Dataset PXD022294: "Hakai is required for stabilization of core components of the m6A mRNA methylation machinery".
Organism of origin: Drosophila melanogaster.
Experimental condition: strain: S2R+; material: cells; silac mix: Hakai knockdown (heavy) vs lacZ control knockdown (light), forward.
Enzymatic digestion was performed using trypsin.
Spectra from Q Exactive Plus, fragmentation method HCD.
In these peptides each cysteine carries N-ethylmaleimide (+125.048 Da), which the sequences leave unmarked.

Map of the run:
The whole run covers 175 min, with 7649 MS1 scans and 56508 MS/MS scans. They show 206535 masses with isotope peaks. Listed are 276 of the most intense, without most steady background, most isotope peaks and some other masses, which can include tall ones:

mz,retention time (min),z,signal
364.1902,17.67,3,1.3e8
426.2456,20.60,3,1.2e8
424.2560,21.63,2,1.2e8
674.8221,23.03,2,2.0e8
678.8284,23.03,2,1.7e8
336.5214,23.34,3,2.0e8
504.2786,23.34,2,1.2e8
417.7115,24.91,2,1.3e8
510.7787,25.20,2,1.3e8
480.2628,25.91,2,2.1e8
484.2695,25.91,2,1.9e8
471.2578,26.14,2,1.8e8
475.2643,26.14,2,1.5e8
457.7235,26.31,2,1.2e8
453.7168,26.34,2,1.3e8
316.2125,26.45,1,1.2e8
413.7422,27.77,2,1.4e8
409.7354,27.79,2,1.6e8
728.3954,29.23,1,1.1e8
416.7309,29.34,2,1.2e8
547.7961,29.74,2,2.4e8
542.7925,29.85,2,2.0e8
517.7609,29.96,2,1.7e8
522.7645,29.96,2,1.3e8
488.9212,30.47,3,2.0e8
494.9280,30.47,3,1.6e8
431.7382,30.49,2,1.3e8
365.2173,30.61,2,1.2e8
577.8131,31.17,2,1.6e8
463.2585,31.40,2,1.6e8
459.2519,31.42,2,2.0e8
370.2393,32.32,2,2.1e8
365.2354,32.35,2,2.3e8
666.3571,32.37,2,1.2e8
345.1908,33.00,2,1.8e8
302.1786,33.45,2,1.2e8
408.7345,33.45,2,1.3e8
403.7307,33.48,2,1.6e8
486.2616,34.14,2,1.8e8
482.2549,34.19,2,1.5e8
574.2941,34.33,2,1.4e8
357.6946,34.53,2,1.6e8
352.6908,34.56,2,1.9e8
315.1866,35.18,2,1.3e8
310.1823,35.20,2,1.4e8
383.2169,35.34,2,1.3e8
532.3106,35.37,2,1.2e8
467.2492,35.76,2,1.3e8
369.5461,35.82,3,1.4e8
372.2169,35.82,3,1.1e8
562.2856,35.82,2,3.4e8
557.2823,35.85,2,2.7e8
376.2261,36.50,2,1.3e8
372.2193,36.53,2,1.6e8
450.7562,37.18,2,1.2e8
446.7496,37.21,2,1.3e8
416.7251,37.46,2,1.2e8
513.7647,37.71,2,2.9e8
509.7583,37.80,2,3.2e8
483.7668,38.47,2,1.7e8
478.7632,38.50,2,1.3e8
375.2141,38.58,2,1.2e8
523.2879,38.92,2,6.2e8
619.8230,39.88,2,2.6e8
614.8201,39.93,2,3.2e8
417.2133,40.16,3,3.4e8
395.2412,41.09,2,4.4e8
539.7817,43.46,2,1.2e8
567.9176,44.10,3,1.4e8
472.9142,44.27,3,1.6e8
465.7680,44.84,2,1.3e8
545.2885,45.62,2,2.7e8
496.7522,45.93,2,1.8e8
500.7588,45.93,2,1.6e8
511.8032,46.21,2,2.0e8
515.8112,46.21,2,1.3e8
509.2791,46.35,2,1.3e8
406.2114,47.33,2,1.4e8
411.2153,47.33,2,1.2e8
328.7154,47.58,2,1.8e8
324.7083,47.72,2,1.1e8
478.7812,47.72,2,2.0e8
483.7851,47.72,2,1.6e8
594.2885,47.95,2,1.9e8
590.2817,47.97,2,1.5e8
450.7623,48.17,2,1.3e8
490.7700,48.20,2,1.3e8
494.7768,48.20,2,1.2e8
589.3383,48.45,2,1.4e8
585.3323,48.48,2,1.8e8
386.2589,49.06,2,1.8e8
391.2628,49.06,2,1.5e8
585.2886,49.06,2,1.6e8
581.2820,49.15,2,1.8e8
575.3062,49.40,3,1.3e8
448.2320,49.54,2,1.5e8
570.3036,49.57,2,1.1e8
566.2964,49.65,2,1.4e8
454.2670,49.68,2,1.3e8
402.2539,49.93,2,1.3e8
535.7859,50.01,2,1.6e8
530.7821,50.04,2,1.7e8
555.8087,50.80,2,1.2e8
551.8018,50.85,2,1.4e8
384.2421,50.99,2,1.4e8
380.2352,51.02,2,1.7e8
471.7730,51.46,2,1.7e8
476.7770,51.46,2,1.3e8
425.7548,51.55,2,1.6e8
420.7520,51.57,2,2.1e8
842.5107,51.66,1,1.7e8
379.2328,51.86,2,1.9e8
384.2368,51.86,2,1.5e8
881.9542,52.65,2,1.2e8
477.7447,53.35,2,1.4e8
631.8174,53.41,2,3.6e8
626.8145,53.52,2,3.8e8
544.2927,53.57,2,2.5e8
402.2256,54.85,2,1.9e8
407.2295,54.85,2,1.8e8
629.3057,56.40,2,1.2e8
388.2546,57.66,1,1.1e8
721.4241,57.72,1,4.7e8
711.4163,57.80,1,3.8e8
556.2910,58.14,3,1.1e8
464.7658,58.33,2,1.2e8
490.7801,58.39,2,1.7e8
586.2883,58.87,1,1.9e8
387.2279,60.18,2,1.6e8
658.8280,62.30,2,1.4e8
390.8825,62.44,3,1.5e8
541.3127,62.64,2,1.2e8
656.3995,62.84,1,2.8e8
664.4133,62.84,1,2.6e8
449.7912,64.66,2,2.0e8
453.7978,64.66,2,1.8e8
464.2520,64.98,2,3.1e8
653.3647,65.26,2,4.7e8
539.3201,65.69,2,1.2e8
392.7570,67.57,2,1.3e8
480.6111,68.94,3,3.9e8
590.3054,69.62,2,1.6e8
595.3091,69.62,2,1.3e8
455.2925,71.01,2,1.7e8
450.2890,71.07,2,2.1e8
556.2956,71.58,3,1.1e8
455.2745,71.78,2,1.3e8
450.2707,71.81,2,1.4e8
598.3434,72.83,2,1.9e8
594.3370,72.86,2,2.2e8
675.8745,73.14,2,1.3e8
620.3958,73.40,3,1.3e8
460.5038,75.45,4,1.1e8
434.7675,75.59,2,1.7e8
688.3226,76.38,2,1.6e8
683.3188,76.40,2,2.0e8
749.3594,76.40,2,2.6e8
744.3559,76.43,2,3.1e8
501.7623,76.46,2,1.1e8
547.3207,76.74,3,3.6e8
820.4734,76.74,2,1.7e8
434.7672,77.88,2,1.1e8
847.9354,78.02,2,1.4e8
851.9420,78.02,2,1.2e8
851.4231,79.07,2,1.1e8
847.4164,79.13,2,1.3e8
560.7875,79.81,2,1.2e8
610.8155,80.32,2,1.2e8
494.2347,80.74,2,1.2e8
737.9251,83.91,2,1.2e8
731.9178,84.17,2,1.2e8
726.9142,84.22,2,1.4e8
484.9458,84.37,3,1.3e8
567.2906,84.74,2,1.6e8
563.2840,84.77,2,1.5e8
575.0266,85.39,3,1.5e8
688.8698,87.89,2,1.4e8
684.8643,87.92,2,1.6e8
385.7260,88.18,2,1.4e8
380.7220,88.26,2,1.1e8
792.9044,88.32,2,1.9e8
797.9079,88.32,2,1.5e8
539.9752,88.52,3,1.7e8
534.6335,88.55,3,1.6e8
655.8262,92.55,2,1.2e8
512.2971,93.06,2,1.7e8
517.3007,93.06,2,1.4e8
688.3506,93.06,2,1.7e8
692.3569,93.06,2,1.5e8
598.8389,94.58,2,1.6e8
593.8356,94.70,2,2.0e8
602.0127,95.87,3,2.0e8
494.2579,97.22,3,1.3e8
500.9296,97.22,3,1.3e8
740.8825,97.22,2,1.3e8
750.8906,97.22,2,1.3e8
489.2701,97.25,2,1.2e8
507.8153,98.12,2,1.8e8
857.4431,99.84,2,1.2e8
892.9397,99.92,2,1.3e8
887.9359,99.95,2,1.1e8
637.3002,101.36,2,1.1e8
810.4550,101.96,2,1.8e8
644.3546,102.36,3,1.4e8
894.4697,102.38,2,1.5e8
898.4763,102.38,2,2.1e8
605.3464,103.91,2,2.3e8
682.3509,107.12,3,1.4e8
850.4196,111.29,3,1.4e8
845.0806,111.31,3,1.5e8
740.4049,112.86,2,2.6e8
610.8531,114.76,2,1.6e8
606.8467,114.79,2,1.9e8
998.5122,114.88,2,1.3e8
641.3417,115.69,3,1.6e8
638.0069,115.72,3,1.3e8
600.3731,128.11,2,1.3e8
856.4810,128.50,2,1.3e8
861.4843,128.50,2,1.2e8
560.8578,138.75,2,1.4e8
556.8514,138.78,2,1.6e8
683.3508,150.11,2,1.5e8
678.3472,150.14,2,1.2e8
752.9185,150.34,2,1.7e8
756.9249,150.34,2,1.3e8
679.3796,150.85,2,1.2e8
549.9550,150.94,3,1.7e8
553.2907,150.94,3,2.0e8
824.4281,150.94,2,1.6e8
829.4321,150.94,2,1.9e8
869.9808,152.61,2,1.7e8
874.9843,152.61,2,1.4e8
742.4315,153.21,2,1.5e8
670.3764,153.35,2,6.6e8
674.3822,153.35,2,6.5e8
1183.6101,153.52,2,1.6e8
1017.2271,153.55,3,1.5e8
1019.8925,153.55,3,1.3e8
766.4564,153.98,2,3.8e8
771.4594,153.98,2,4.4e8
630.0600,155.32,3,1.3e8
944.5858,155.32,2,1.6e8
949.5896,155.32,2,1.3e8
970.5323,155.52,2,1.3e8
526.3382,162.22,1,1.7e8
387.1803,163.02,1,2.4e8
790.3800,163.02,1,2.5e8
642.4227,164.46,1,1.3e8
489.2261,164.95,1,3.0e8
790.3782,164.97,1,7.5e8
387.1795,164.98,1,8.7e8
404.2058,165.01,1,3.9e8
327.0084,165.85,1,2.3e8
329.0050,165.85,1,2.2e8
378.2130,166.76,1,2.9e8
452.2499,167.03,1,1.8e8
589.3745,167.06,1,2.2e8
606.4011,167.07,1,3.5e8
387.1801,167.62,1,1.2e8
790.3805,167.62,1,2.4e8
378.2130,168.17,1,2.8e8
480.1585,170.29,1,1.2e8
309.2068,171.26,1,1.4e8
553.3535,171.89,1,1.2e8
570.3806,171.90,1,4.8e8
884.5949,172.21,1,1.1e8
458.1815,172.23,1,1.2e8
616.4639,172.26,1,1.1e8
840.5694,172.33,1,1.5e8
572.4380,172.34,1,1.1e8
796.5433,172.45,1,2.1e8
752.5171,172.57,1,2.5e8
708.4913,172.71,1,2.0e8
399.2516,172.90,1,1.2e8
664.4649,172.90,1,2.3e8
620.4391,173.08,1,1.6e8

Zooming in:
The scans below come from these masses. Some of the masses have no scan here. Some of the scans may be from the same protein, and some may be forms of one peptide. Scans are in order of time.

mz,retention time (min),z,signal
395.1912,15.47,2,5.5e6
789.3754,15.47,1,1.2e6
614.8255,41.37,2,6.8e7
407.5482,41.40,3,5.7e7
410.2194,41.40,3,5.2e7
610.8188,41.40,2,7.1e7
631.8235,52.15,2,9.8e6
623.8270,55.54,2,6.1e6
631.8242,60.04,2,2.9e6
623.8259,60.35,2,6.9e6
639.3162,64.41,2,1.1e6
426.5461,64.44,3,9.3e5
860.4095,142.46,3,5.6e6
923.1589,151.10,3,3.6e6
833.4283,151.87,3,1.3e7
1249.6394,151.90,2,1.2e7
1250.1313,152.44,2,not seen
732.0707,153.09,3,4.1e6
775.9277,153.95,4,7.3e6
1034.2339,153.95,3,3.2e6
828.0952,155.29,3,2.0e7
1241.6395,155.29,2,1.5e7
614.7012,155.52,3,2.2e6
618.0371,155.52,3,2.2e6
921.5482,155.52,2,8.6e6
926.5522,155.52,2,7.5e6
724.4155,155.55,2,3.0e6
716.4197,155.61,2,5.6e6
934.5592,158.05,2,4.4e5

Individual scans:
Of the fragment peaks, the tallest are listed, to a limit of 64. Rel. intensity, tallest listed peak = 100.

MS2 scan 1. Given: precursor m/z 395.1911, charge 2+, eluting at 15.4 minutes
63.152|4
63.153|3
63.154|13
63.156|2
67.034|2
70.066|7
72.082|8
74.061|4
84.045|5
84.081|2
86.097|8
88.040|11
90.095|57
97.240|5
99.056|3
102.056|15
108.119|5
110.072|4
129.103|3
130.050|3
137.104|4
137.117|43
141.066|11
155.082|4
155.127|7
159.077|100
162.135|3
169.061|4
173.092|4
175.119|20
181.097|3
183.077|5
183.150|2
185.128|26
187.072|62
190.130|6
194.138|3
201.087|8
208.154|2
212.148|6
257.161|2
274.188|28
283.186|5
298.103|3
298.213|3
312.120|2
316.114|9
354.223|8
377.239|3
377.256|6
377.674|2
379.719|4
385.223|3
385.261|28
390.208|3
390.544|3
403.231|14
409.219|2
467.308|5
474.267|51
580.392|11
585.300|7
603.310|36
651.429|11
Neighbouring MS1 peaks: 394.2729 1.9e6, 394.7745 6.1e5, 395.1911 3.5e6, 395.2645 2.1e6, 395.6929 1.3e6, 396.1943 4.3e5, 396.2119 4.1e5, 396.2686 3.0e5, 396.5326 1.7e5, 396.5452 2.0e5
Peak labels: 72.082: V immonium; 84.045: E-H2O immonium; 88.040: a1; 102.056: E immonium; 159.077: a2; 169.061: b2-H2O; 173.092: internal AE-CO; 175.119: y1; 183.077: internal AE-H2O; 187.072: b2; 201.087: internal AE; 257.161: y2-NH3; 274.188: y2; 298.103: b3-H2O; 316.114: b3; 385.223: y3-H2O; 403.231: y3; 474.267: y4; 585.300: y5-H2O; 603.310: y5
Candidate sequences: {"DAEAEVR": 0.99}
Protein: Serine/threonine-protein phosphatase PP2A 65 kDa regulatory subunit (Pp2A-29B, P36179)

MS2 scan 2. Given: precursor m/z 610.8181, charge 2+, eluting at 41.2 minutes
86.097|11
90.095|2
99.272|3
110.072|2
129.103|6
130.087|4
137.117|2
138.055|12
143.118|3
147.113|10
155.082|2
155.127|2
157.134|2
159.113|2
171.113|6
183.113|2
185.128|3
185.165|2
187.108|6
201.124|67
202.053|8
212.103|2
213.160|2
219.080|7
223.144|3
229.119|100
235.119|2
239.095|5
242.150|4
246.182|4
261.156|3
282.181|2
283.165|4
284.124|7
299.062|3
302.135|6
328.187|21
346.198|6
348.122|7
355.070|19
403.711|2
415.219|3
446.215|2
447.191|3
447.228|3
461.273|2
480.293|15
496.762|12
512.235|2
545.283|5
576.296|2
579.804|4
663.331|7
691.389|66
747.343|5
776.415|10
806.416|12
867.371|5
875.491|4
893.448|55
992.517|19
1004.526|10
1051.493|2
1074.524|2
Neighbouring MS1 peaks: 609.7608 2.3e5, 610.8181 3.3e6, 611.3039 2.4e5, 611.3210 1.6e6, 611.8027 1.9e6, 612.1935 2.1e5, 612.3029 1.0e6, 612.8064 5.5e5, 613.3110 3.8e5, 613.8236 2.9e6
Peak labels: 86.097: L/I immonium; 110.072: H immonium; 129.103: y1-H2O; 130.087: y1-NH3; 147.113: y1; 159.113: internal VS-CO; 185.165: internal LV-CO; 187.108: internal VS; 201.124: a2; 212.103: internal PN; 213.160: internal LV; 229.119: b2; 235.119: internal PH; 246.182: y2; 284.124: internal VSD-H2O; 302.135: internal VSD; 328.187: b3; 346.198: y6++; 403.711: y7++; 415.219: b4; 446.215: internal PNPH; 447.228: y8++; 480.293: y4; 496.762: y9++; 512.235: b5-H2O; 545.283: internal PNPHV; 691.389: y6; 806.416: y7; 893.448: y8; 992.517: y9; 1074.524: b10
Candidate sequences: {"DLVSDPNPHVK": 0.99}
Protein: Serine/threonine-protein phosphatase PP2A 65 kDa regulatory subunit (Pp2A-29B, P36179)
Likely co-fragmented peptide: AM(ox)EVLSDTVNK, 2+, precursor 611.80. Ions: 219.080: b2; 261.156: y2; 348.122: b3; 447.191: b4; 461.273: y4; 576.296: y5; 663.331: y6; 776.415: y7; 1004.526: y9

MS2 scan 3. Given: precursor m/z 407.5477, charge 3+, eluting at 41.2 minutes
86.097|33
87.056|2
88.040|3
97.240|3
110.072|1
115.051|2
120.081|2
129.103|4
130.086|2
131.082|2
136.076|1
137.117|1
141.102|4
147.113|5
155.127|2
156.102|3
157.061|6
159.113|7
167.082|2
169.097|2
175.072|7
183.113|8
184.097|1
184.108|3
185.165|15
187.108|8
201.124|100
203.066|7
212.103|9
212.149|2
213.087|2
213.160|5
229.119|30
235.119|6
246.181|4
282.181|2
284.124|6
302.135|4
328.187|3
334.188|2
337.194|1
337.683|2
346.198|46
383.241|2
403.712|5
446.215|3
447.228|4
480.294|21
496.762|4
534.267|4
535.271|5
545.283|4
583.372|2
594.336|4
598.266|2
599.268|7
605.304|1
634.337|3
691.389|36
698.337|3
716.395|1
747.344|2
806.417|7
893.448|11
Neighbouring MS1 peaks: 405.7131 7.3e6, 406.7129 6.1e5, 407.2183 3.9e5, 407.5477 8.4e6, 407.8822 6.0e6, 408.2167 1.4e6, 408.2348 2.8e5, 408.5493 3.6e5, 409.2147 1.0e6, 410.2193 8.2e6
The same neutral mass as scan 2, at another charge and at about the same time. The peaks in common include scan 2's y4, y6, y6++, y7, y7++, y8, y8++ and y9++.
Peak labels: 86.097: L/I immonium; 87.056: N immonium; 88.040: a1; 110.072: H immonium; 129.103: y1-H2O; 130.086: y1-NH3; 147.113: y1; 159.113: internal VS-CO; 169.097: internal VS-H2O; 175.072: internal SD-CO; 184.108: internal PN-CO; 185.165: internal LV-CO; 187.108: internal VS; 201.124: a2; 203.066: internal SD; 212.103: internal PN; 213.087: internal DP; 213.160: internal LV; 229.119: b2; 235.119: internal PH; 246.181: y2; 284.124: internal VSD-H2O; 302.135: internal VSD; 328.187: b3; 334.188: internal PHV; 337.683: y6-NH3++; 346.198: y6++; 383.241: y3; 403.712: y7++; 446.215: internal PNPH; 447.228: y8++; 480.294: y4; 496.762: y9++; 545.283: internal PNPHV; 594.336: y5; 691.389: y6; 806.417: y7; 893.448: y8
Candidate sequences: {"DLVSDPNPHVK": 0.99}
Protein: Serine/threonine-protein phosphatase PP2A 65 kDa regulatory subunit (Pp2A-29B, P36179)

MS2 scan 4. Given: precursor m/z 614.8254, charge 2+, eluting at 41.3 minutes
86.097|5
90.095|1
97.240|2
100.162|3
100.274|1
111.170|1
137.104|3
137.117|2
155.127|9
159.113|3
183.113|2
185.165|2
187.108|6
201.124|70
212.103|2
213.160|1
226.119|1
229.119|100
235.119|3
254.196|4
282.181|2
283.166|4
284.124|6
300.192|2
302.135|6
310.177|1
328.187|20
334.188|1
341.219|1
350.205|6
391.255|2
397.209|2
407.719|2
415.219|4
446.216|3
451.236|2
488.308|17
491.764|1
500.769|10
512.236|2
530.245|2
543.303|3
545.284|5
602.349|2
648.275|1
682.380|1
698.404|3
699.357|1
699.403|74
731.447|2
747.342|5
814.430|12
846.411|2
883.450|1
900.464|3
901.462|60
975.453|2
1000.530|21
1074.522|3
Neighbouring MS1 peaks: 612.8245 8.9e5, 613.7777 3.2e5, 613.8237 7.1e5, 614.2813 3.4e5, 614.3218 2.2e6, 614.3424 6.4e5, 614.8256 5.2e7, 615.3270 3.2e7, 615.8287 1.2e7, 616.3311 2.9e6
Compared with scan 2, this peptide measures about 8.01 Da heavier. Recurring here: scan 2's b2, b3, b4 and b10. Moved by the same mass, divided by the ion's charge: that scan's y1 to 155.127, y2 to 254.196, y4 to 488.308, y6 to 699.403, y6++ to 350.205.
Peak labels: 86.097: L/I immonium; 137.117: y1-H2O; 155.127: y1; 159.113: internal VS-CO; 185.165: internal LV-CO; 187.108: internal VS; 201.124: a2; 212.103: internal PN; 213.160: internal LV; 229.119: b2; 235.119: internal PH; 254.196: y2; 284.124: internal VSD-H2O; 300.192: a3; 302.135: internal VSD; 310.177: b3-H2O; 328.187: b3; 334.188: internal PHV; 350.205: y6++; 391.255: y3; 397.209: b4-H2O; 407.719: y7++; 415.219: b4; 446.216: internal PNPH; 451.236: y8++; 488.308: y4; 491.764: y9-H2O++; 500.769: y9++; 512.236: b5-H2O; 530.245: b5; 545.284: internal PNPHV; 602.349: y5; 682.380: y6-NH3; 699.403: y6; 814.430: y7; 883.450: y8-H2O; 901.462: y8; 975.453: b9; 1000.530: y9; 1074.522: b10
Candidate sequences: {"DLVSDPNPHVK(+8)": 0.99}
Protein: Serine/threonine-protein phosphatase PP2A 65 kDa regulatory subunit (Pp2A-29B, P36179)

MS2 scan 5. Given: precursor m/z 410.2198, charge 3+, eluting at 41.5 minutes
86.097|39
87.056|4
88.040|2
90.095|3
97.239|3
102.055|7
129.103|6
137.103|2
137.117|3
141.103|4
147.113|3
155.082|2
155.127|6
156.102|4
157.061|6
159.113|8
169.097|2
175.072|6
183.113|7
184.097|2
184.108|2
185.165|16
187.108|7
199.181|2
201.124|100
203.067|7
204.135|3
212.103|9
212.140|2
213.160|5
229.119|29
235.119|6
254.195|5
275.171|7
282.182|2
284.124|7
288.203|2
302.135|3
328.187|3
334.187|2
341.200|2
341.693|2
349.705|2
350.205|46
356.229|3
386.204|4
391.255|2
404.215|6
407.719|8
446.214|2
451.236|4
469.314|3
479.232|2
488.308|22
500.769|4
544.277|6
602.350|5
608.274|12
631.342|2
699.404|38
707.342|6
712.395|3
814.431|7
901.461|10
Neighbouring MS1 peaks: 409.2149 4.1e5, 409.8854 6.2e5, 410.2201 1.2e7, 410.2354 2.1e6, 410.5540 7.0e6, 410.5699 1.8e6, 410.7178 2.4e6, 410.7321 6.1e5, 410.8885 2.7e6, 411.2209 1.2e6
The same neutral mass as scan 4, in a different charge state and at about the same time. Recurring here: scan 4's y5, y6, y6++, y7, y7++, y8, y8++ and y9++.
Peak labels: 86.097: L/I immonium; 87.056: N immonium; 88.040: a1; 137.117: y1-H2O; 155.127: y1; 159.113: internal VS-CO; 169.097: internal VS-H2O; 175.072: internal SD-CO; 184.108: internal PN-CO; 185.165: internal LV-CO; 187.108: internal VS; 201.124: a2; 203.067: internal SD; 212.103: internal PN; 213.160: internal LV; 229.119: b2; 235.119: internal PH; 254.195: y2; 284.124: internal VSD-H2O; 302.135: internal VSD; 328.187: b3; 334.187: internal PHV; 341.693: y6-NH3++; 350.205: y6++; 391.255: y3; 404.215: precursor-H2O+++; 407.719: y7++; 446.214: internal PNPH; 451.236: y8++; 488.308: y4; 500.769: y9++; 602.350: y5; 699.404: y6; 814.431: y7; 901.461: y8
Candidate sequences: {"DLVSDPNPHVK(+8)": 0.99}
Protein: Serine/threonine-protein phosphatase PP2A 65 kDa regulatory subunit (Pp2A-29B, P36179)

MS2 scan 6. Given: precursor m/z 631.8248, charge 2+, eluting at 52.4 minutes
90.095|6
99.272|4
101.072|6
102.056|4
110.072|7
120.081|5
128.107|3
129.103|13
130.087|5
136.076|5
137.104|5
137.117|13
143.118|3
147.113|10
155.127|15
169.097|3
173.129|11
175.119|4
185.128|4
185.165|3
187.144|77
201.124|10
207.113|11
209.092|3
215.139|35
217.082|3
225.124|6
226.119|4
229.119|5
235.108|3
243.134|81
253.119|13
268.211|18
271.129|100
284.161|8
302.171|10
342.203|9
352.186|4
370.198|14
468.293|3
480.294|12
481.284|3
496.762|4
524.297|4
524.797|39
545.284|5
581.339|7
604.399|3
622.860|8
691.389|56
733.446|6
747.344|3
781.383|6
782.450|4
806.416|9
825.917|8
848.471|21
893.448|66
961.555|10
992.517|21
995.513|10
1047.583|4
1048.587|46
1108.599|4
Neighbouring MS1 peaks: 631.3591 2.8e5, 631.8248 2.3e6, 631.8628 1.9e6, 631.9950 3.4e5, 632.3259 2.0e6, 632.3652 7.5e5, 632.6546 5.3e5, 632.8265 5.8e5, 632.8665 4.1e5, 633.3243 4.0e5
Peak labels: 110.072: H immonium; 129.103: y1-H2O; 130.087: y1-NH3; 147.113: y1; 243.134: a2; 253.119: b2-H2O; 271.129: b2; 342.203: a3; 352.186: b3-H2O; 370.198: b3; 480.294: y4; 496.762: y9++; 545.284: internal PNPHV; 691.389: y6; 806.416: y7; 893.448: y8; 992.517: y9
Candidate sequences: {"(ac)-DLVSDPNPHVK": 0.30, "other": 0.70}
Protein: Serine/threonine-protein phosphatase PP2A 65 kDa regulatory subunit (Pp2A-29B, P36179), if the peptide is right

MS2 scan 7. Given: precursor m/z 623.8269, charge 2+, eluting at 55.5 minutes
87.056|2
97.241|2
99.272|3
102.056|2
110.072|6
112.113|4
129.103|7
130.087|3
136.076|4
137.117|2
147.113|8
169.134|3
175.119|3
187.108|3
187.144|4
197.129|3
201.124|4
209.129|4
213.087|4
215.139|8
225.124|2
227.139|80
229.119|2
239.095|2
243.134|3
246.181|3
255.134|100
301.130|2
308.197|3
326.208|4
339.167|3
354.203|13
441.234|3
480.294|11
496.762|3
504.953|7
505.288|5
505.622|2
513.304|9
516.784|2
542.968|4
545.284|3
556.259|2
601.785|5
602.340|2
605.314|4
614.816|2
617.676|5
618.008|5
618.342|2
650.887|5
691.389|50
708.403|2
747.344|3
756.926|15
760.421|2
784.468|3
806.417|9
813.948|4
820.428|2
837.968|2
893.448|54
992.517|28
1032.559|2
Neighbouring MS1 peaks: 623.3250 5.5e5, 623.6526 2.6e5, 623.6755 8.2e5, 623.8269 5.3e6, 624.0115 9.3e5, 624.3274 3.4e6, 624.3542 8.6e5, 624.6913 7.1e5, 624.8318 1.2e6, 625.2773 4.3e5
Against scan 2, this peptide measures about 26.02 Da heavier. Shared peaks include scan 2's y1, y2, y4, y6, y7, y8, y9 and y9++. Moved by the same mass: scan 2's b2 to 255.134, b3 to 354.203, b4 to 441.234.
Peak labels: 87.056: N immonium; 110.072: H immonium; 129.103: y1-H2O; 130.087: y1-NH3; 147.113: y1; 187.108: internal VS; 213.087: internal DP; 227.139: a2; 246.181: y2; 255.134: b2; 326.208: a3; 354.203: b3; 441.234: b4; 480.294: y4; 496.762: y9++; 545.284: internal PNPHV; 556.259: b5; 614.816: precursor-H2O++; 691.389: y6; 806.417: y7; 893.448: y8; 992.517: y9
Candidate sequences: {"(+26)-DLVSDPNPHVK": 0.75, "other": 0.25}
Protein: Serine/threonine-protein phosphatase PP2A 65 kDa regulatory subunit (Pp2A-29B, P36179), if the peptide is right

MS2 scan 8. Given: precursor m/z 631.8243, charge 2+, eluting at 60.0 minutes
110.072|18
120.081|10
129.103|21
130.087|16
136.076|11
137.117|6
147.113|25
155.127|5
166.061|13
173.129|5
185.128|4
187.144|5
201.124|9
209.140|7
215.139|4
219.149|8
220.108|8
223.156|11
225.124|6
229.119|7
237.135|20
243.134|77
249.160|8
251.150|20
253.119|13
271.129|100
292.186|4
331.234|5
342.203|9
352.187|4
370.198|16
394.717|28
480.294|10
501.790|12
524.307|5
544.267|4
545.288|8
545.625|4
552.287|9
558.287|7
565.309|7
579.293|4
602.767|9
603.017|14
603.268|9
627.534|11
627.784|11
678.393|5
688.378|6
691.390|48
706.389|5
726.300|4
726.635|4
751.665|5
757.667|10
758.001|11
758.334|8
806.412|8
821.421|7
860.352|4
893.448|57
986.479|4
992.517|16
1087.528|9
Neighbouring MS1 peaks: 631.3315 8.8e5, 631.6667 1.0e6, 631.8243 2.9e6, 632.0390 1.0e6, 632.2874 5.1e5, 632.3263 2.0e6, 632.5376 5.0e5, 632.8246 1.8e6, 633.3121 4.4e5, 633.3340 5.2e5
Against scan 2, this peptide measures about 42.01 Da heavier. The peaks in common include scan 2's y1, y4, y6, y7, y8 and y9. Moved by the same mass: that scan's b2 to 271.129, b3 to 370.198.
Peak labels: 110.072: H immonium; 129.103: y1-H2O; 130.087: y1-NH3; 147.113: y1; 209.140: internal HV-CO; 237.135: internal HV; 243.134: a2; 253.119: b2-H2O; 271.129: b2; 342.203: a3; 352.187: b3-H2O; 370.198: b3; 480.294: y4; 691.390: y6; 806.412: y7; 893.448: y8; 992.517: y9
Candidate sequences: {"(ac)-DLVSDPNPHVK": 0.50, "other": 0.50}
Protein: Serine/threonine-protein phosphatase PP2A 65 kDa regulatory subunit (Pp2A-29B, P36179), if the peptide is right

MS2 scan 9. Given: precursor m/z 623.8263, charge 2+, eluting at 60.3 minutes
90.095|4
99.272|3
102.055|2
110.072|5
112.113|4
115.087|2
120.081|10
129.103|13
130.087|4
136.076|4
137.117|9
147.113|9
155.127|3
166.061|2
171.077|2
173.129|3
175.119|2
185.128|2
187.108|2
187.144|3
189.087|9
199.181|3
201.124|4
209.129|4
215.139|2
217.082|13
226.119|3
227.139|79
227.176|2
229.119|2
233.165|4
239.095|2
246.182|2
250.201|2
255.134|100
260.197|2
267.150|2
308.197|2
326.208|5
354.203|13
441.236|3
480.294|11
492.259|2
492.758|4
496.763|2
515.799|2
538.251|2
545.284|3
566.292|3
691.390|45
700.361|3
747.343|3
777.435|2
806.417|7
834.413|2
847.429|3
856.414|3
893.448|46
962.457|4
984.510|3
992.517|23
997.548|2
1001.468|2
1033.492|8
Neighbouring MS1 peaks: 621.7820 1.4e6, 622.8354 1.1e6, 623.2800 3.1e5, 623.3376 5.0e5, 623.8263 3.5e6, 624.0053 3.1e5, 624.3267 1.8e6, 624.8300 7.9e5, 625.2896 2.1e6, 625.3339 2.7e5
Compared with scan 2, this peptide measures about 26.02 Da heavier. Recurring here: scan 2's y1, y2, y4, y6, y7, y8, y9 and y9++. Shifted by that mass: that scan's b2 to 255.134, b3 to 354.203, b4 to 441.236.
Peak labels: 110.072: H immonium; 129.103: y1-H2O; 130.087: y1-NH3; 147.113: y1; 187.108: internal VS; 227.139: a2; 246.182: y2; 255.134: b2; 326.208: a3; 354.203: b3; 441.236: b4; 480.294: y4; 496.763: y9++; 538.251: b5-H2O; 545.284: internal PNPHV; 691.390: y6; 806.417: y7; 893.448: y8; 992.517: y9; 1001.468: b9
Candidate sequences: {"(+26)-DLVSDPNPHVK": 0.75, "other": 0.25}
Protein: Serine/threonine-protein phosphatase PP2A 65 kDa regulatory subunit (Pp2A-29B, P36179), if the peptide is right

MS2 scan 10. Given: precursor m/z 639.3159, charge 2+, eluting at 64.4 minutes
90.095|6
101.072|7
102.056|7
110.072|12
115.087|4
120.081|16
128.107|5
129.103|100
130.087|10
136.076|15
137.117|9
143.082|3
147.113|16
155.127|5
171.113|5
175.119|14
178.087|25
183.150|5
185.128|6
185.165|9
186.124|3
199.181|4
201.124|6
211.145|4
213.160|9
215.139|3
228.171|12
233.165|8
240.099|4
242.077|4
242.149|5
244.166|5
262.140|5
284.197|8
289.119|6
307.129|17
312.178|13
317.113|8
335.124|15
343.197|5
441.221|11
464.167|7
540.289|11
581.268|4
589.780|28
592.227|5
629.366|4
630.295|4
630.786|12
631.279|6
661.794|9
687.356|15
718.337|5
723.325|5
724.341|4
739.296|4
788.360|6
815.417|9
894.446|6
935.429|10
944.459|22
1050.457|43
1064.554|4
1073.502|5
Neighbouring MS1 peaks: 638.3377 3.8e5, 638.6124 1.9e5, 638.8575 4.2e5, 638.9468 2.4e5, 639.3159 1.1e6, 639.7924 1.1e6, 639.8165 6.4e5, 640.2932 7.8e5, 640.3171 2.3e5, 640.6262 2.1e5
Peak labels: 120.081: F immonium; 129.103: y1-H2O; 130.087: y1-NH3; 147.113: y1; 211.145: b2-NH3; 228.171: b2; 262.140: y2; 343.197: b3; 581.268: y9-NH3++; 589.780: y9++; 788.360: y6; 935.429: y7; 1050.457: y8
Candidate sequences: {"VKDFCANLDK": 0.99}
Protein: Serine/threonine-protein phosphatase PP2A 65 kDa regulatory subunit (Pp2A-29B, P36179)
Likely co-fragmented peptide: VLAVAVYNHYK, 2+, precursor 638.86. Ions: 213.160: b2; 284.197: b3; 724.341: y5; 894.446: y7; 1064.554: y9

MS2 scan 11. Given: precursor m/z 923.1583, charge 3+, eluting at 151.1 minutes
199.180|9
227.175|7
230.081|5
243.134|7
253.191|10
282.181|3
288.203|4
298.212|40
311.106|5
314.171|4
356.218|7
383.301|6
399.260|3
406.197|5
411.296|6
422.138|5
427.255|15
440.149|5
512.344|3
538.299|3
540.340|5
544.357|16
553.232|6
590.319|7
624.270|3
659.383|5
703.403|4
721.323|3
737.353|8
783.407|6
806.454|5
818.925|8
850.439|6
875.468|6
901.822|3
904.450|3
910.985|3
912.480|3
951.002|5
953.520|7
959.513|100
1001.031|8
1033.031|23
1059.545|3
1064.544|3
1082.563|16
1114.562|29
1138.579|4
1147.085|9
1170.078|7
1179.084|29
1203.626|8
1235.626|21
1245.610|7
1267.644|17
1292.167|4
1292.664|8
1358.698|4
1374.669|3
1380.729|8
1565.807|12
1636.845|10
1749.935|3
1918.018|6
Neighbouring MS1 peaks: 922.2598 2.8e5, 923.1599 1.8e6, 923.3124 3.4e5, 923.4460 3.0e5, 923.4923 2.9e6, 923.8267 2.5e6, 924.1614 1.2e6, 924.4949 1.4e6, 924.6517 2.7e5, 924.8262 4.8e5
Peak labels: 199.180: internal II-CO; 227.175: internal II; 243.134: internal IE; 282.181: internal PAL; 288.203: y2; 298.212: b3; 311.106: internal YM(ox); 356.218: internal IIE; 383.301: a4; 406.197: internal IEY; 411.296: b4; 422.138: internal EYM(ox)-H2O; 427.255: internal AIIE; 440.149: internal EYM(ox); 512.344: a5; 538.299: internal PALAGQ; 540.340: b5; 544.357: y4; 553.232: internal IEYM(ox); 659.383: y5; 703.403: b6; 783.407: y13++; 806.454: y6; 818.925: y14++; 850.439: b7; 875.468: y15++; 901.822: precursor-CH4SO+++; 910.985: y16++; 951.002: y17-NH3++; 953.520: y7; 959.513: y17++; 1001.031: y18-CH4SO++; 1033.031: y18++; 1064.544: y8-H2O; 1082.563: y8; 1114.562: y19++; 1147.085: y20-CH4SO++; 1170.078: y20-H2O++; 1179.084: y20++; 1203.626: y21-CH4SO++; 1235.626: y21++; 1267.644: y10; 1292.167: y22++; 1292.664: y22++ 13C; 1380.729: y11; 1565.807: y13; 1636.845: y14; 1749.935: y15; 1918.018: y17
Candidate sequences: {"LAIIEYM(ox)PALAGQLGQEFFDQKLR": 0.99}
Protein: Serine/threonine-protein phosphatase PP2A 65 kDa regulatory subunit (Pp2A-29B, P36179)

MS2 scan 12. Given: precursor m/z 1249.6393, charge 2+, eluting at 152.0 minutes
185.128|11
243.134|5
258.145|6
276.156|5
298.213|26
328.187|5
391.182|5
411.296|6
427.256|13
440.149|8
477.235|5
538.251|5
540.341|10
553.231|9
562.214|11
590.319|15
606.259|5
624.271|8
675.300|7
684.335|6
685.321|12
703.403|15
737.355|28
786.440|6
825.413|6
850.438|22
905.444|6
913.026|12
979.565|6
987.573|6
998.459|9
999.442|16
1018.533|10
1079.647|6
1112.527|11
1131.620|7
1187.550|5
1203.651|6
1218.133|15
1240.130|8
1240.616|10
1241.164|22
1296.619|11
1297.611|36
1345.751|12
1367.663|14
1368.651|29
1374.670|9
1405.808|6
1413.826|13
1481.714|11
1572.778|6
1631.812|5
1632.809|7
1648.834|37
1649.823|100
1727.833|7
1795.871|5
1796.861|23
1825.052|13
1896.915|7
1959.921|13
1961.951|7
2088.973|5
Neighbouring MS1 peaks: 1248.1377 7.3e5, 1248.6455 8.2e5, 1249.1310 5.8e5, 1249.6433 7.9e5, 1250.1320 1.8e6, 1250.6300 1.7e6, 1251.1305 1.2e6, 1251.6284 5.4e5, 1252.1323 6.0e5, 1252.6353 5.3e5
Relative to scan 11, the neutral mass is about 269.19 Da lighter. The peaks in common include that scan's b3, b4, b5, b6 and b7. Moved by the same mass: scan 11's y7 to 684.335 (y5 here), y10 to 998.459 (y8 here), y13 to 1296.619 (y11 here), y14 to 1367.663 (y12 here), y17 to 1648.834 (y15 here).
Peak labels: 185.128: b2; 258.145: y2-NH3; 298.213: b3; 411.296: b4; 427.256: internal AIIE; 440.149: internal EYM(ox); 540.341: b5; 553.231: internal IEYM(ox); 684.335: y5; 703.403: b6; 786.440: b7-CH4SO; 850.438: b7; 998.459: y8; 1018.533: b9; 1131.620: b10; 1296.619: y11; 1367.663: y12; 1631.812: y15-NH3; 1632.809: y15-NH3 13C; 1648.834: y15; 1795.871: y16
Candidate sequences: {"LAIIEYM(ox)PALAGQLGQEFFDQK": 0.99}
Protein: Serine/threonine-protein phosphatase PP2A 65 kDa regulatory subunit (Pp2A-29B, P36179)

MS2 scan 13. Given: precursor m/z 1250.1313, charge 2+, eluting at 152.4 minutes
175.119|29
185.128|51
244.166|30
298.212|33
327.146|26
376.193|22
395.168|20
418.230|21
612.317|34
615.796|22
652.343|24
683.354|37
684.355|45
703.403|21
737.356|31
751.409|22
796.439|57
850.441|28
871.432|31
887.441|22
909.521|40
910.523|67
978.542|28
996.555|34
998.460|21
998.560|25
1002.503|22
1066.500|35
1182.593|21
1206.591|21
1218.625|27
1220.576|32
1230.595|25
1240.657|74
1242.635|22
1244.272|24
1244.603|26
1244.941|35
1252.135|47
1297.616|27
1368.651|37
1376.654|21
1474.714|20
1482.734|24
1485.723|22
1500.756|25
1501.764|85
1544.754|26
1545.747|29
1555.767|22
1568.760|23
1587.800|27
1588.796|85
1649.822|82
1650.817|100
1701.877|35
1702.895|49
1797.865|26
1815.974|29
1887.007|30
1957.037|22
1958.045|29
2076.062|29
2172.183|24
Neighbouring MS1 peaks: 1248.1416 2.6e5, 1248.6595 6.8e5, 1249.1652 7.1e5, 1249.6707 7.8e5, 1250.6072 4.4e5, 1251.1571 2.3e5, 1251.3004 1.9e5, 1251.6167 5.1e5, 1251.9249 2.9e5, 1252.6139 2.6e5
Relative to scan 12, the neutral mass is about 0.98 Da heavier. Recurring here: scan 12's b2, b3, b6, b7 and y8. Shifted by that mass: scan 12's y11 to 1297.616, y12 to 1368.651, y15 to 1649.822.
Peak labels: 185.128: b2; 298.212: b3; 703.403: b6; 850.441: b7; 998.460: y8; 1297.616: y11; 1368.651: y12; 1649.822: y15; 1650.817: y15 13C
Candidate sequences: {"LAIIEYM(ox)PALAGQ(deam)LGQEFFDQK": 0.85, "other": 0.15}
Protein: Serine/threonine-protein phosphatase PP2A 65 kDa regulatory subunit (Pp2A-29B, P36179)

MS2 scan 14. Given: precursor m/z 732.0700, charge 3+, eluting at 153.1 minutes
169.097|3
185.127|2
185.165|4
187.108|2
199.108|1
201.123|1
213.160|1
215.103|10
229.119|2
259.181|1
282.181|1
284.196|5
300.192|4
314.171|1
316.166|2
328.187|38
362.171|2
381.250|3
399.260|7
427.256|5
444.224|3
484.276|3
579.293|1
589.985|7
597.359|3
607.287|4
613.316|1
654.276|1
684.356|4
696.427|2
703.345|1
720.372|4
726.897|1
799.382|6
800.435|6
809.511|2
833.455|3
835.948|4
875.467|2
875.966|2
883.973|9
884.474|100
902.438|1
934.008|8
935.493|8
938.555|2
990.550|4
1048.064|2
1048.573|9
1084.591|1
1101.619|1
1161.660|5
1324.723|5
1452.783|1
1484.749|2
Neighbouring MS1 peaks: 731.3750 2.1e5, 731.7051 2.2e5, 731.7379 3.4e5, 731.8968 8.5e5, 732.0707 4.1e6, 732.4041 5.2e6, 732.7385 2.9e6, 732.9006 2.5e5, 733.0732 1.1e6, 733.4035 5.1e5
Peak labels: 169.097: internal PA; 185.127: y1; 185.165: internal LV-CO; 187.108: a2; 201.123: internal DL-CO; 213.160: internal LV; 215.103: b2; 229.119: internal DL; 284.196: y2; 300.192: a3; 316.166: internal PAF; 328.187: b3; 381.250: internal LVPA; 399.260: a4; 427.256: b4; 444.224: internal PAFQ; 484.276: y4; 607.287: internal PAFQY; 613.316: y5; 684.356: y6; 720.372: internal PAFQYL; 726.897: y12++; 799.382: y7; 800.435: y13++; 835.948: y14++; 875.467: y15-H2O++; 875.966: y15-NH3++; 884.474: y15++; 934.008: y16++; 935.493: y8; 990.550: y17++; 1048.064: y18++; 1048.573: y9; 1161.660: y10; 1324.723: y11; 1452.783: y12
Candidate sequences: {"VDLVPAFQYLLK(+8)DAEAEVR(+10)": 0.99}
Protein: Serine/threonine-protein phosphatase PP2A 65 kDa regulatory subunit (Pp2A-29B, P36179)

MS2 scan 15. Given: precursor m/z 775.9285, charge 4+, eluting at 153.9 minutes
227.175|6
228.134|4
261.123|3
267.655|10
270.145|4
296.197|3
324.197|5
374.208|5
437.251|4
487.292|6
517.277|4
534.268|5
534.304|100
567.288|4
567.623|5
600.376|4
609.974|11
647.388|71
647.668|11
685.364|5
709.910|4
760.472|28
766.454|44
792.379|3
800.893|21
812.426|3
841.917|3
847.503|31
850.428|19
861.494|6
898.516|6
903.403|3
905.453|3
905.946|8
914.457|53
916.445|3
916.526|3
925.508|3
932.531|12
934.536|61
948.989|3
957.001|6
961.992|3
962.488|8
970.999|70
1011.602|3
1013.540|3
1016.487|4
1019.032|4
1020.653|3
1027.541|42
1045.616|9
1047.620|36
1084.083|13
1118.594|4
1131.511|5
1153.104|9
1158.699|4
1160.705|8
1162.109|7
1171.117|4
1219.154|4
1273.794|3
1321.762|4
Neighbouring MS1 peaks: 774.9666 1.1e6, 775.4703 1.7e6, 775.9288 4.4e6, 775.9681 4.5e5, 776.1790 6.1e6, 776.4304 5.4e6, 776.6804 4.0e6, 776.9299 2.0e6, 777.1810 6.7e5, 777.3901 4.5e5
Peak labels: 227.175: internal II; 228.134: internal NL; 261.123: internal PY; 267.655: y4++; 324.197: y5++; 374.208: internal LPY; 437.251: y3; 487.292: internal ILPY; 517.277: y4-NH3; 534.268: b13+++; 534.304: y4; 567.288: b14+++; 567.623: b14+++ 13C; 609.974: b15+++; 647.388: y5; 647.668: b16+++; 685.364: b17+++; 760.472: y6; 792.379: b13-NH3++; 800.893: b13++; 841.917: b14-NH3++; 847.503: y7; 850.428: b14++; 903.403: b7; 905.453: b15-H2O++; 905.946: b15-NH3++; 914.457: b15++; 916.526: y8-H2O; 934.536: y8; 961.992: b16-H2O++; 962.488: b16-NH3++; 970.999: b16++; 1016.487: b8; 1019.032: b17-NH3++; 1027.541: b17++; 1047.620: y9; 1084.083: b18++; 1118.594: b19-H2O++; 1131.511: b9; 1160.705: y10; 1162.109: b20-H2O++; 1171.117: b20++; 1219.154: b21-NH3++; 1273.794: y11
Candidate sequences: {"VKDFCANLDKVNQVQIILSSILPYVR": 0.99}
Protein: Serine/threonine-protein phosphatase PP2A 65 kDa regulatory subunit (Pp2A-29B, P36179)

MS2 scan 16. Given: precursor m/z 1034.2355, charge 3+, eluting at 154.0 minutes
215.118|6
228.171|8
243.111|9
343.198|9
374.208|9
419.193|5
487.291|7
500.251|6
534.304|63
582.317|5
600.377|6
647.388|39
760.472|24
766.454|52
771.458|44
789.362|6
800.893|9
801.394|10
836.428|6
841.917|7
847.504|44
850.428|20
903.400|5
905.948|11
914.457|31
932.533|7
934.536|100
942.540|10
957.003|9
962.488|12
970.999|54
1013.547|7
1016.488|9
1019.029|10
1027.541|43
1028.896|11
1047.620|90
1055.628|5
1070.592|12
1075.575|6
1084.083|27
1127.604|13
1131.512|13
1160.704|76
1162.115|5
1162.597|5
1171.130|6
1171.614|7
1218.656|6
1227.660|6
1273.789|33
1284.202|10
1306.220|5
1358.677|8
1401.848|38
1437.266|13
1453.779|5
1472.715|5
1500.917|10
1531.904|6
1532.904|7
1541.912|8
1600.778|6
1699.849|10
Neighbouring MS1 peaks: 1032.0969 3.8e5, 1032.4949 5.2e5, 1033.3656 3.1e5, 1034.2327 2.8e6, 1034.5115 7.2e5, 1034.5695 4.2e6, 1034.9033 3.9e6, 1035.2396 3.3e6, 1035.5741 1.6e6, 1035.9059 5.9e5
Same neutral mass as scan 15, in a different charge state and at about the same time. The peaks in common include scan 15's y4, y5, y6, y7, y8, y9, y10 and y11.
Peak labels: 228.171: b2; 243.111: internal NQ; 343.198: b3; 374.208: internal LPY; 487.291: internal ILPY; 534.304: y4; 647.388: y5; 760.472: y6; 789.362: b6; 800.893: b13++; 801.394: b13++ 13C; 841.917: b14-NH3++; 847.504: y7; 850.428: b14++; 903.400: b7; 905.948: b15-NH3++; 914.457: b15++; 934.536: y8; 962.488: b16-NH3++; 970.999: b16++; 1016.488: b8; 1019.029: b17-NH3++; 1027.541: b17++; 1047.620: y9; 1075.575: b18-NH3++; 1084.083: b18++; 1127.604: b19++; 1131.512: b9; 1160.704: y10; 1162.115: b20-H2O++; 1162.597: b20-NH3++; 1218.656: b21-H2O++; 1227.660: b21++; 1273.789: y11; 1284.202: b22++; 1306.220: y22++; 1358.677: b11; 1401.848: y12; 1437.266: y24++; 1472.715: b12; 1500.917: y13; 1600.778: b13; 1699.849: b14
Candidate sequences: {"VKDFCANLDKVNQVQIILSSILPYVR": 0.99}
Protein: Serine/threonine-protein phosphatase PP2A 65 kDa regulatory subunit (Pp2A-29B, P36179)

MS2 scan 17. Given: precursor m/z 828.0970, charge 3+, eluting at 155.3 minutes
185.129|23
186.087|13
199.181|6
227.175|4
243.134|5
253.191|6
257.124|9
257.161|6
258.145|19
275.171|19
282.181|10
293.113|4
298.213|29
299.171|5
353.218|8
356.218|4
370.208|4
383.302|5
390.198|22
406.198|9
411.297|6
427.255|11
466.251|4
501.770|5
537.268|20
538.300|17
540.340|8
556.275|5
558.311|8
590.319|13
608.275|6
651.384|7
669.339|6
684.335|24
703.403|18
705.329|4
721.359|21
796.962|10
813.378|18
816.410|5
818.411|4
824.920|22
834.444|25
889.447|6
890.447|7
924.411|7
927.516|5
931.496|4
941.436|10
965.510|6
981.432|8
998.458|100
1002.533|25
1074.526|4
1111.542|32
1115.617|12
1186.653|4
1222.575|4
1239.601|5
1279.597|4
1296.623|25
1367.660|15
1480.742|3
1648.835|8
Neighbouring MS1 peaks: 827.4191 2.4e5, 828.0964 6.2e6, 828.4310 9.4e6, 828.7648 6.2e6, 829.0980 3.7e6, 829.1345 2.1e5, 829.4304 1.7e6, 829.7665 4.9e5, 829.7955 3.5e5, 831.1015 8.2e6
Against scan 12, this peptide measures about 15.99 Da lighter. Shared peaks include scan 12's b4, b5, b6, y5, y8, y11, y12 and y15. Shifted by that mass: that scan's b7 to 834.444, b9 to 1002.533, b10 to 1115.617.
Peak labels: 185.129: b2; 186.087: internal GQ; 199.181: internal II-CO; 227.175: internal II; 243.134: internal IE; 257.124: internal AGQ; 257.161: y2-H2O; 258.145: y2-NH3; 275.171: y2; 282.181: internal PAL; 293.113: internal EY; 298.213: b3; 299.171: internal GQL; 353.218: internal PALA; 356.218: internal IIE; 370.208: internal LAGQ; 383.302: a4; 390.198: y3; 406.198: internal IEY; 411.297: b4; 427.255: internal AIIE; 537.268: y4; 538.300: internal PALAGQ; 540.340: b5; 556.275: y9++; 684.335: y5; 703.403: b6; 813.378: y6; 816.410: y15-NH3++; 824.920: y15++; 834.444: b7; 890.447: y16++; 924.411: y7-NH3; 931.496: b8; 941.436: y7; 981.432: y8-NH3; 998.458: y8; 1002.533: b9; 1111.542: y9; 1115.617: b10; 1186.653: b11; 1222.575: y10-NH3; 1239.601: y10; 1279.597: y11-NH3; 1296.623: y11; 1367.660: y12; 1480.742: y13; 1648.835: y15
Candidate sequences: {"LAIIEYMPALAGQLGQEFFDQK": 0.99}
Protein: Serine/threonine-protein phosphatase PP2A 65 kDa regulatory subunit (Pp2A-29B, P36179)

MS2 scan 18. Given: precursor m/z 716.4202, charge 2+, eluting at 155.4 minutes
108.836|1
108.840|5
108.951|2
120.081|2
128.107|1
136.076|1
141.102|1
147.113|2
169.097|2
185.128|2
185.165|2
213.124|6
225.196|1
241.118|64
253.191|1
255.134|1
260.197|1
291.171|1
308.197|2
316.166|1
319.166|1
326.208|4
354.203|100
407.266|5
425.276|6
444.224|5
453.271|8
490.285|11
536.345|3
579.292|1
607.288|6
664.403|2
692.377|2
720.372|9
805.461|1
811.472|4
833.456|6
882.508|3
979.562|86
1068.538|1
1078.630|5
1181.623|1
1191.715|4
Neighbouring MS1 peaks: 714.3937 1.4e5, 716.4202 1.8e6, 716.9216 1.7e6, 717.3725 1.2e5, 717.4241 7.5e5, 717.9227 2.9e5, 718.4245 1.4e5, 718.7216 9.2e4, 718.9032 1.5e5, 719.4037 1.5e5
Peak labels: 120.081: F immonium; 136.076: Y immonium; 141.102: internal PA-CO; 147.113: y1; 169.097: internal PA; 213.124: a2; 241.118: b2; 260.197: y2; 316.166: internal PAF; 326.208: a3; 354.203: b3; 425.276: a4; 444.224: internal PAFQ; 453.271: b4; 490.285: y8++; 536.345: y4; 607.288: internal PAFQY; 664.403: y5; 720.372: internal PAFQYL; 811.472: y6; 882.508: y7; 979.562: y8; 1078.630: y9; 1191.715: y10
Candidate sequences: {"(+26)-VDLVPAFQYLLK": 0.85, "other": 0.15}
Protein: Serine/threonine-protein phosphatase PP2A 65 kDa regulatory subunit (Pp2A-29B, P36179)

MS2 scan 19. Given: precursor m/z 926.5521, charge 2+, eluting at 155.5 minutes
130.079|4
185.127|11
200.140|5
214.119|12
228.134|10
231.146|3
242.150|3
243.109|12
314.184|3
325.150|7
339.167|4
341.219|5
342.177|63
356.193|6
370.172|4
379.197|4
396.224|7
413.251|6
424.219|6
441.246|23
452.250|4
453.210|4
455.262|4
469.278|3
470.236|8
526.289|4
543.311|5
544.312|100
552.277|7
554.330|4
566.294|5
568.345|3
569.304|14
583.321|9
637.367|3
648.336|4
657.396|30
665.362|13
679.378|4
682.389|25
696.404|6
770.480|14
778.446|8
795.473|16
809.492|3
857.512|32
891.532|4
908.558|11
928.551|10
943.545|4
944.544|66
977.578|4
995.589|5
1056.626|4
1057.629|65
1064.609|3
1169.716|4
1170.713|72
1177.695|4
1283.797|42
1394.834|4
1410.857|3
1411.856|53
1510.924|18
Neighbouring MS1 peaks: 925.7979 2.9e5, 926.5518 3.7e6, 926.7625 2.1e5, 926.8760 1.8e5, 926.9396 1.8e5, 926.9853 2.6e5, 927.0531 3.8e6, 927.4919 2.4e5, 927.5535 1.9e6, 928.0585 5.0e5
Peak labels: 185.127: y1; 200.140: internal QV-CO; 214.119: b2; 228.134: internal QV; 242.150: internal QI; 243.109: internal NQ; 314.184: a3; 325.150: b3-NH3; 341.219: internal VQI; 342.177: b3; 356.193: internal QVQ; 413.251: a4; 424.219: b4-NH3; 441.246: b4; 469.278: internal QVQI; 470.236: internal NQVQ; 544.312: y4; 552.277: b5-NH3; 569.304: b5; 657.396: y5; 665.362: b6-NH3; 682.389: b6; 770.480: y6; 778.446: b7-NH3; 795.473: b7; 857.512: y7; 891.532: b8-NH3; 908.558: b8; 944.544: y8; 977.578: b9-H2O; 995.589: b9; 1057.629: y9; 1064.609: b10-H2O; 1170.713: y10; 1177.695: b11-H2O; 1283.797: y11; 1394.834: y12-NH3; 1411.856: y12; 1510.924: y13
Candidate sequences: {"VNQVQIILSSILPYVR(+10)": 0.99}
Protein: Serine/threonine-protein phosphatase PP2A 65 kDa regulatory subunit (Pp2A-29B, P36179)

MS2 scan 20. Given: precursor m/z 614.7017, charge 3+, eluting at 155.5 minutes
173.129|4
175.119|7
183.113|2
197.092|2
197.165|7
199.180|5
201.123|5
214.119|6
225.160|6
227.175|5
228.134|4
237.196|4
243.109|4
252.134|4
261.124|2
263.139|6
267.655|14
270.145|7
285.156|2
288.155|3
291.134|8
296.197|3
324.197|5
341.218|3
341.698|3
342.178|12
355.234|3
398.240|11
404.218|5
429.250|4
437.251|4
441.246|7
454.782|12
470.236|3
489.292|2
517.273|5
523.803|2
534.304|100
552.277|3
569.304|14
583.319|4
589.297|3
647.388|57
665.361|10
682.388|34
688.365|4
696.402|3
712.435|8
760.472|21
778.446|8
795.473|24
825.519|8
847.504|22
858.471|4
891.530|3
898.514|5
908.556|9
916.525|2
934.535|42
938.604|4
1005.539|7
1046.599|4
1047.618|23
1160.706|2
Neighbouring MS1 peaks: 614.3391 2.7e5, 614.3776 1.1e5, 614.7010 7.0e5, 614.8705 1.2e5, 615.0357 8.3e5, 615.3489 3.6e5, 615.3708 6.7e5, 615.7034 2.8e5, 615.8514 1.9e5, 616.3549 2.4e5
Relative to scan 19, this peptide measures about 10.01 Da lighter. Recurring here: scan 19's b2, b3, b4, b5, b6, b7 and b8. Shifted by that mass: scan 19's y1 to 175.119, y4 to 534.304, y5 to 647.388, y6 to 760.472, y7 to 847.504.
Peak labels: 173.129: internal LS-CO; 175.119: y1; 183.113: internal LS-H2O; 197.092: b2-NH3; 199.180: internal II-CO; 201.123: internal LS; 214.119: b2; 227.175: internal II; 228.134: internal QV; 243.109: internal NQ; 261.124: internal PY; 263.139: internal YV; 267.655: y4++; 270.145: internal LSS-H2O; 288.155: internal LSS; 324.197: y5++; 341.218: internal VQI; 342.178: b3; 355.234: internal QII; 437.251: y3; 441.246: b4; 470.236: internal NQVQ; 517.273: y4-NH3; 534.304: y4; 552.277: b5-NH3; 569.304: b5; 647.388: y5; 665.361: b6-NH3; 682.388: b6; 760.472: y6; 778.446: b7-NH3; 795.473: b7; 847.504: y7; 891.530: b8-NH3; 908.556: b8; 916.525: y8-H2O; 934.535: y8; 1047.618: y9; 1160.706: y10
Candidate sequences: {"VNQVQIILSSILPYVR": 0.99}
Protein: Serine/threonine-protein phosphatase PP2A 65 kDa regulatory subunit (Pp2A-29B, P36179)

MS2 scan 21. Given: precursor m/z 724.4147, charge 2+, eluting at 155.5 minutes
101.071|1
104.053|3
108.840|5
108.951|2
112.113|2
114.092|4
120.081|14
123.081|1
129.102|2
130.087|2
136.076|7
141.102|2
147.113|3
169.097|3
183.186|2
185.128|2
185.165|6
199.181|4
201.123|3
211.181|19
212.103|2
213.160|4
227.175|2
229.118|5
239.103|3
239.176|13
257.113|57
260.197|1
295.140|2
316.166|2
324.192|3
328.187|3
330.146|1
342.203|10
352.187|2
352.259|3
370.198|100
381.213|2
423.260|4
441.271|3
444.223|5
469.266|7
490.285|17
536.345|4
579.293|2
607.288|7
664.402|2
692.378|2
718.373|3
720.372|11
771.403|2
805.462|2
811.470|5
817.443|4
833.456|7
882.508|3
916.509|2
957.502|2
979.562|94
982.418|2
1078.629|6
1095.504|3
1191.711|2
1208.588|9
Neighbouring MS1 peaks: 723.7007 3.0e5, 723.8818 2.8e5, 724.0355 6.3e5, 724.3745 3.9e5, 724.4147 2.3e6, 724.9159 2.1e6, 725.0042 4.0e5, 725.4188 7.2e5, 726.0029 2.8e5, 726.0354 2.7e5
Compared with scan 18, this peptide measures about 15.99 Da heavier. Shared peaks include that scan's y4, y5, y6, y7, y8, y8++, y9 and y10. Moved by the same mass: that scan's b2 to 257.113, b3 to 370.198, b4 to 469.266.
Peak labels: 101.071: Q immonium; 114.092: a1; 120.081: F immonium; 129.102: y1-H2O; 130.087: y1-NH3; 136.076: Y immonium; 141.102: internal PA-CO; 147.113: y1; 169.097: internal PA; 185.165: internal LV-CO; 199.181: internal LL-CO; 213.160: internal LV; 227.175: internal LL; 229.118: a2; 239.103: b2-H2O; 257.113: b2; 260.197: y2; 316.166: internal PAF; 328.187: internal DLV; 342.203: a3; 352.187: b3-H2O; 370.198: b3; 441.271: a4; 444.223: internal PAFQ; 469.266: b4; 490.285: y8++; 536.345: y4; 607.288: internal PAFQY; 664.402: y5; 720.372: internal PAFQYL; 811.470: y6; 882.508: y7; 979.562: y8; 1078.629: y9; 1191.711: y10
Candidate sequences: {"(ac)-VDLVPAFQYLLK": 0.85, "other": 0.15}
Protein: Serine/threonine-protein phosphatase PP2A 65 kDa regulatory subunit (Pp2A-29B, P36179)

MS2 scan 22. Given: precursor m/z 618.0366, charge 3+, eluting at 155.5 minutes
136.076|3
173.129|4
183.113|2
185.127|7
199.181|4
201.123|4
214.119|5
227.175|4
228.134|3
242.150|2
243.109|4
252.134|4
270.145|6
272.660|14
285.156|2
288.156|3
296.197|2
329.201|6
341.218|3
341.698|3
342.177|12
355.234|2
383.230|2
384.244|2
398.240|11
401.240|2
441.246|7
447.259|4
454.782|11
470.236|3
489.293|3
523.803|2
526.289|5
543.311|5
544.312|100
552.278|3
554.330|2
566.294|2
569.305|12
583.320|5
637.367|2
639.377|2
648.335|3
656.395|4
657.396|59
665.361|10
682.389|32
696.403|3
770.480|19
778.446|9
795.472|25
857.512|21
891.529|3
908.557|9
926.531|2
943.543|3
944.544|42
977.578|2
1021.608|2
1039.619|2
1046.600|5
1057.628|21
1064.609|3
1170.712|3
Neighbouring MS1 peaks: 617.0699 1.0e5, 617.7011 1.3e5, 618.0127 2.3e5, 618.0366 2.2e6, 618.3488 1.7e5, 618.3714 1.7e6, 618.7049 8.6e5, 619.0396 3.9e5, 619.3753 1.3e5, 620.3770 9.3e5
Same neutral mass as scan 19, at another charge and at about the same time. Shared peaks include scan 19's y1, y4, y5, y6, y7, y8, y9 and y10.
Peak labels: 136.076: Y immonium; 173.129: internal LS-CO; 183.113: internal LS-H2O; 185.127: y1; 199.181: internal II-CO; 201.123: internal LS; 214.119: b2; 227.175: internal II; 228.134: internal QV; 242.150: internal QI; 243.109: internal NQ; 270.145: internal LSS-H2O; 272.660: y4++; 288.156: internal LSS; 329.201: y5++; 341.218: internal VQI; 342.177: b3; 355.234: internal QII; 401.240: internal ILSS; 441.246: b4; 447.259: y3; 470.236: internal NQVQ; 544.312: y4; 552.278: b5-NH3; 569.305: b5; 657.396: y5; 665.361: b6-NH3; 682.389: b6; 770.480: y6; 778.446: b7-NH3; 795.472: b7; 857.512: y7; 891.529: b8-NH3; 908.557: b8; 926.531: y8-H2O; 944.544: y8; 977.578: b9-H2O; 1039.619: y9-H2O; 1057.628: y9; 1064.609: b10-H2O; 1170.712: y10
Candidate sequences: {"VNQVQIILSSILPYVR(+10)": 0.99}
Protein: Serine/threonine-protein phosphatase PP2A 65 kDa regulatory subunit (Pp2A-29B, P36179)

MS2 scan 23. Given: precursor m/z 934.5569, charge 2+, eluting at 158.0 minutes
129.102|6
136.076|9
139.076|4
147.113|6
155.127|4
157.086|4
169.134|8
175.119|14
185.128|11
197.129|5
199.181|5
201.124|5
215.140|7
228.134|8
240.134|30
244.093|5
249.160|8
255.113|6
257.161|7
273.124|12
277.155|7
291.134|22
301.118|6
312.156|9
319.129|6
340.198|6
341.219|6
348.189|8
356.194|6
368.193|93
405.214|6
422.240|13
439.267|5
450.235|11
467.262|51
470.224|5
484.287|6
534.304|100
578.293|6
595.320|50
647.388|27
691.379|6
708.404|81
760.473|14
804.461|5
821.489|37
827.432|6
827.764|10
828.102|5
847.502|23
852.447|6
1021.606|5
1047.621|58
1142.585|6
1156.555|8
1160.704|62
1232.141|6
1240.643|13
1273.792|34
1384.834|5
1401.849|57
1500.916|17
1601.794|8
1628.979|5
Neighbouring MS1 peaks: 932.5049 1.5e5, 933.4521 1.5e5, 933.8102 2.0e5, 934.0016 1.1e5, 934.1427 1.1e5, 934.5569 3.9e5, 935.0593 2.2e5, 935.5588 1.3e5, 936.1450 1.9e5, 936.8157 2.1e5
Compared with scan 20, the neutral mass is about 26.02 Da heavier. Shared peaks include scan 20's y1, y4, y5, y6, y7, y9 and y10. Moved by the same mass: scan 20's b2 to 240.134, b3 to 368.193, b4 to 467.262, b5 to 595.320, b6 to 708.404.
Peak labels: 136.076: Y immonium; 175.119: y1; 201.124: internal LS; 228.134: internal QV; 240.134: b2; 257.161: y2-NH3; 340.198: a3; 341.219: internal VQI; 356.194: internal QVQ; 368.193: b3; 439.267: a4; 450.235: b4-NH3; 467.262: b4; 534.304: y4; 578.293: b5-NH3; 595.320: b5; 647.388: y5; 691.379: b6-NH3; 708.404: b6; 760.473: y6; 804.461: b7-NH3; 821.489: b7; 847.502: y7; 1021.606: b9; 1047.621: y9; 1160.704: y10; 1273.792: y11; 1401.849: y12; 1500.916: y13; 1628.979: y14
Candidate sequences: {"(+26)-VNQVQIILSSILPYVR": 0.85, "other": 0.15}
Protein: Serine/threonine-protein phosphatase PP2A 65 kDa regulatory subunit (Pp2A-29B, P36179)

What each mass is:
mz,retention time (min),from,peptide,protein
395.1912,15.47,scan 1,DAEAEVR,Pp2A-29B
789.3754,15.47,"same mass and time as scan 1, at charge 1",DAEAEVR,Pp2A-29B
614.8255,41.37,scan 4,DLVSDPNPHVK(+8),Pp2A-29B
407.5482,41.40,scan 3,DLVSDPNPHVK,Pp2A-29B
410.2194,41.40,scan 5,DLVSDPNPHVK(+8),Pp2A-29B
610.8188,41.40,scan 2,DLVSDPNPHVK,Pp2A-29B
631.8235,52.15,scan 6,(ac)-DLVSDPNPHVK (only a guess),"Pp2A-29B, if the peptide is right"
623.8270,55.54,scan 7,(+26)-DLVSDPNPHVK (uncertain),"Pp2A-29B, if the peptide is right"
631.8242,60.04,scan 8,(ac)-DLVSDPNPHVK (uncertain),"Pp2A-29B, if the peptide is right"
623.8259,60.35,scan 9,(+26)-DLVSDPNPHVK (uncertain),"Pp2A-29B, if the peptide is right"
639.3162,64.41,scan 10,VKDFCANLDK,Pp2A-29B
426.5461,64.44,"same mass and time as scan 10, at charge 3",VKDFCANLDK,Pp2A-29B
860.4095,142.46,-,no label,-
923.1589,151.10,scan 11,LAIIEYM(ox)PALAGQLGQEFFDQKLR,Pp2A-29B
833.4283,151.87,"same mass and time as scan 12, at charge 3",LAIIEYM(ox)PALAGQLGQEFFDQK,Pp2A-29B
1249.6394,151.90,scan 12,LAIIEYM(ox)PALAGQLGQEFFDQK,Pp2A-29B
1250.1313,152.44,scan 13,LAIIEYM(ox)PALAGQ(deam)LGQEFFDQK,Pp2A-29B
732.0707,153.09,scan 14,VDLVPAFQYLLK(+8)DAEAEVR(+10),Pp2A-29B
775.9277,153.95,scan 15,VKDFCANLDKVNQVQIILSSILPYVR,Pp2A-29B
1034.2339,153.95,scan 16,VKDFCANLDKVNQVQIILSSILPYVR,Pp2A-29B
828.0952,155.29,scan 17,LAIIEYMPALAGQLGQEFFDQK,Pp2A-29B
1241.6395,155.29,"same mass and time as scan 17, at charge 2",LAIIEYMPALAGQLGQEFFDQK,Pp2A-29B
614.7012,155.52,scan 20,VNQVQIILSSILPYVR,Pp2A-29B
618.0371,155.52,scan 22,VNQVQIILSSILPYVR(+10),Pp2A-29B
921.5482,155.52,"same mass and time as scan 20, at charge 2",VNQVQIILSSILPYVR,Pp2A-29B
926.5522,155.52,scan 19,VNQVQIILSSILPYVR(+10),Pp2A-29B
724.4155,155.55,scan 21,(ac)-VDLVPAFQYLLK,Pp2A-29B
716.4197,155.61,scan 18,(+26)-VDLVPAFQYLLK,Pp2A-29B
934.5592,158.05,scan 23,(+26)-VNQVQIILSSILPYVR,Pp2A-29B

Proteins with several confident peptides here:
- Scans 1, 2, 3, 4, 5, 10, 11, 12, 13, 14, 15, 16, 17, 18, 19, 20, 21, 22 and 23: 9 peptides of Serine/threonine-protein phosphatase PP2A 65 kDa regulatory subunit (Pp2A-29B, P36179). These scans cover residues 283-301, 308-344 and 423-446 of its 591 residues. Scans 6, 7, 8 and 9 may belong here too.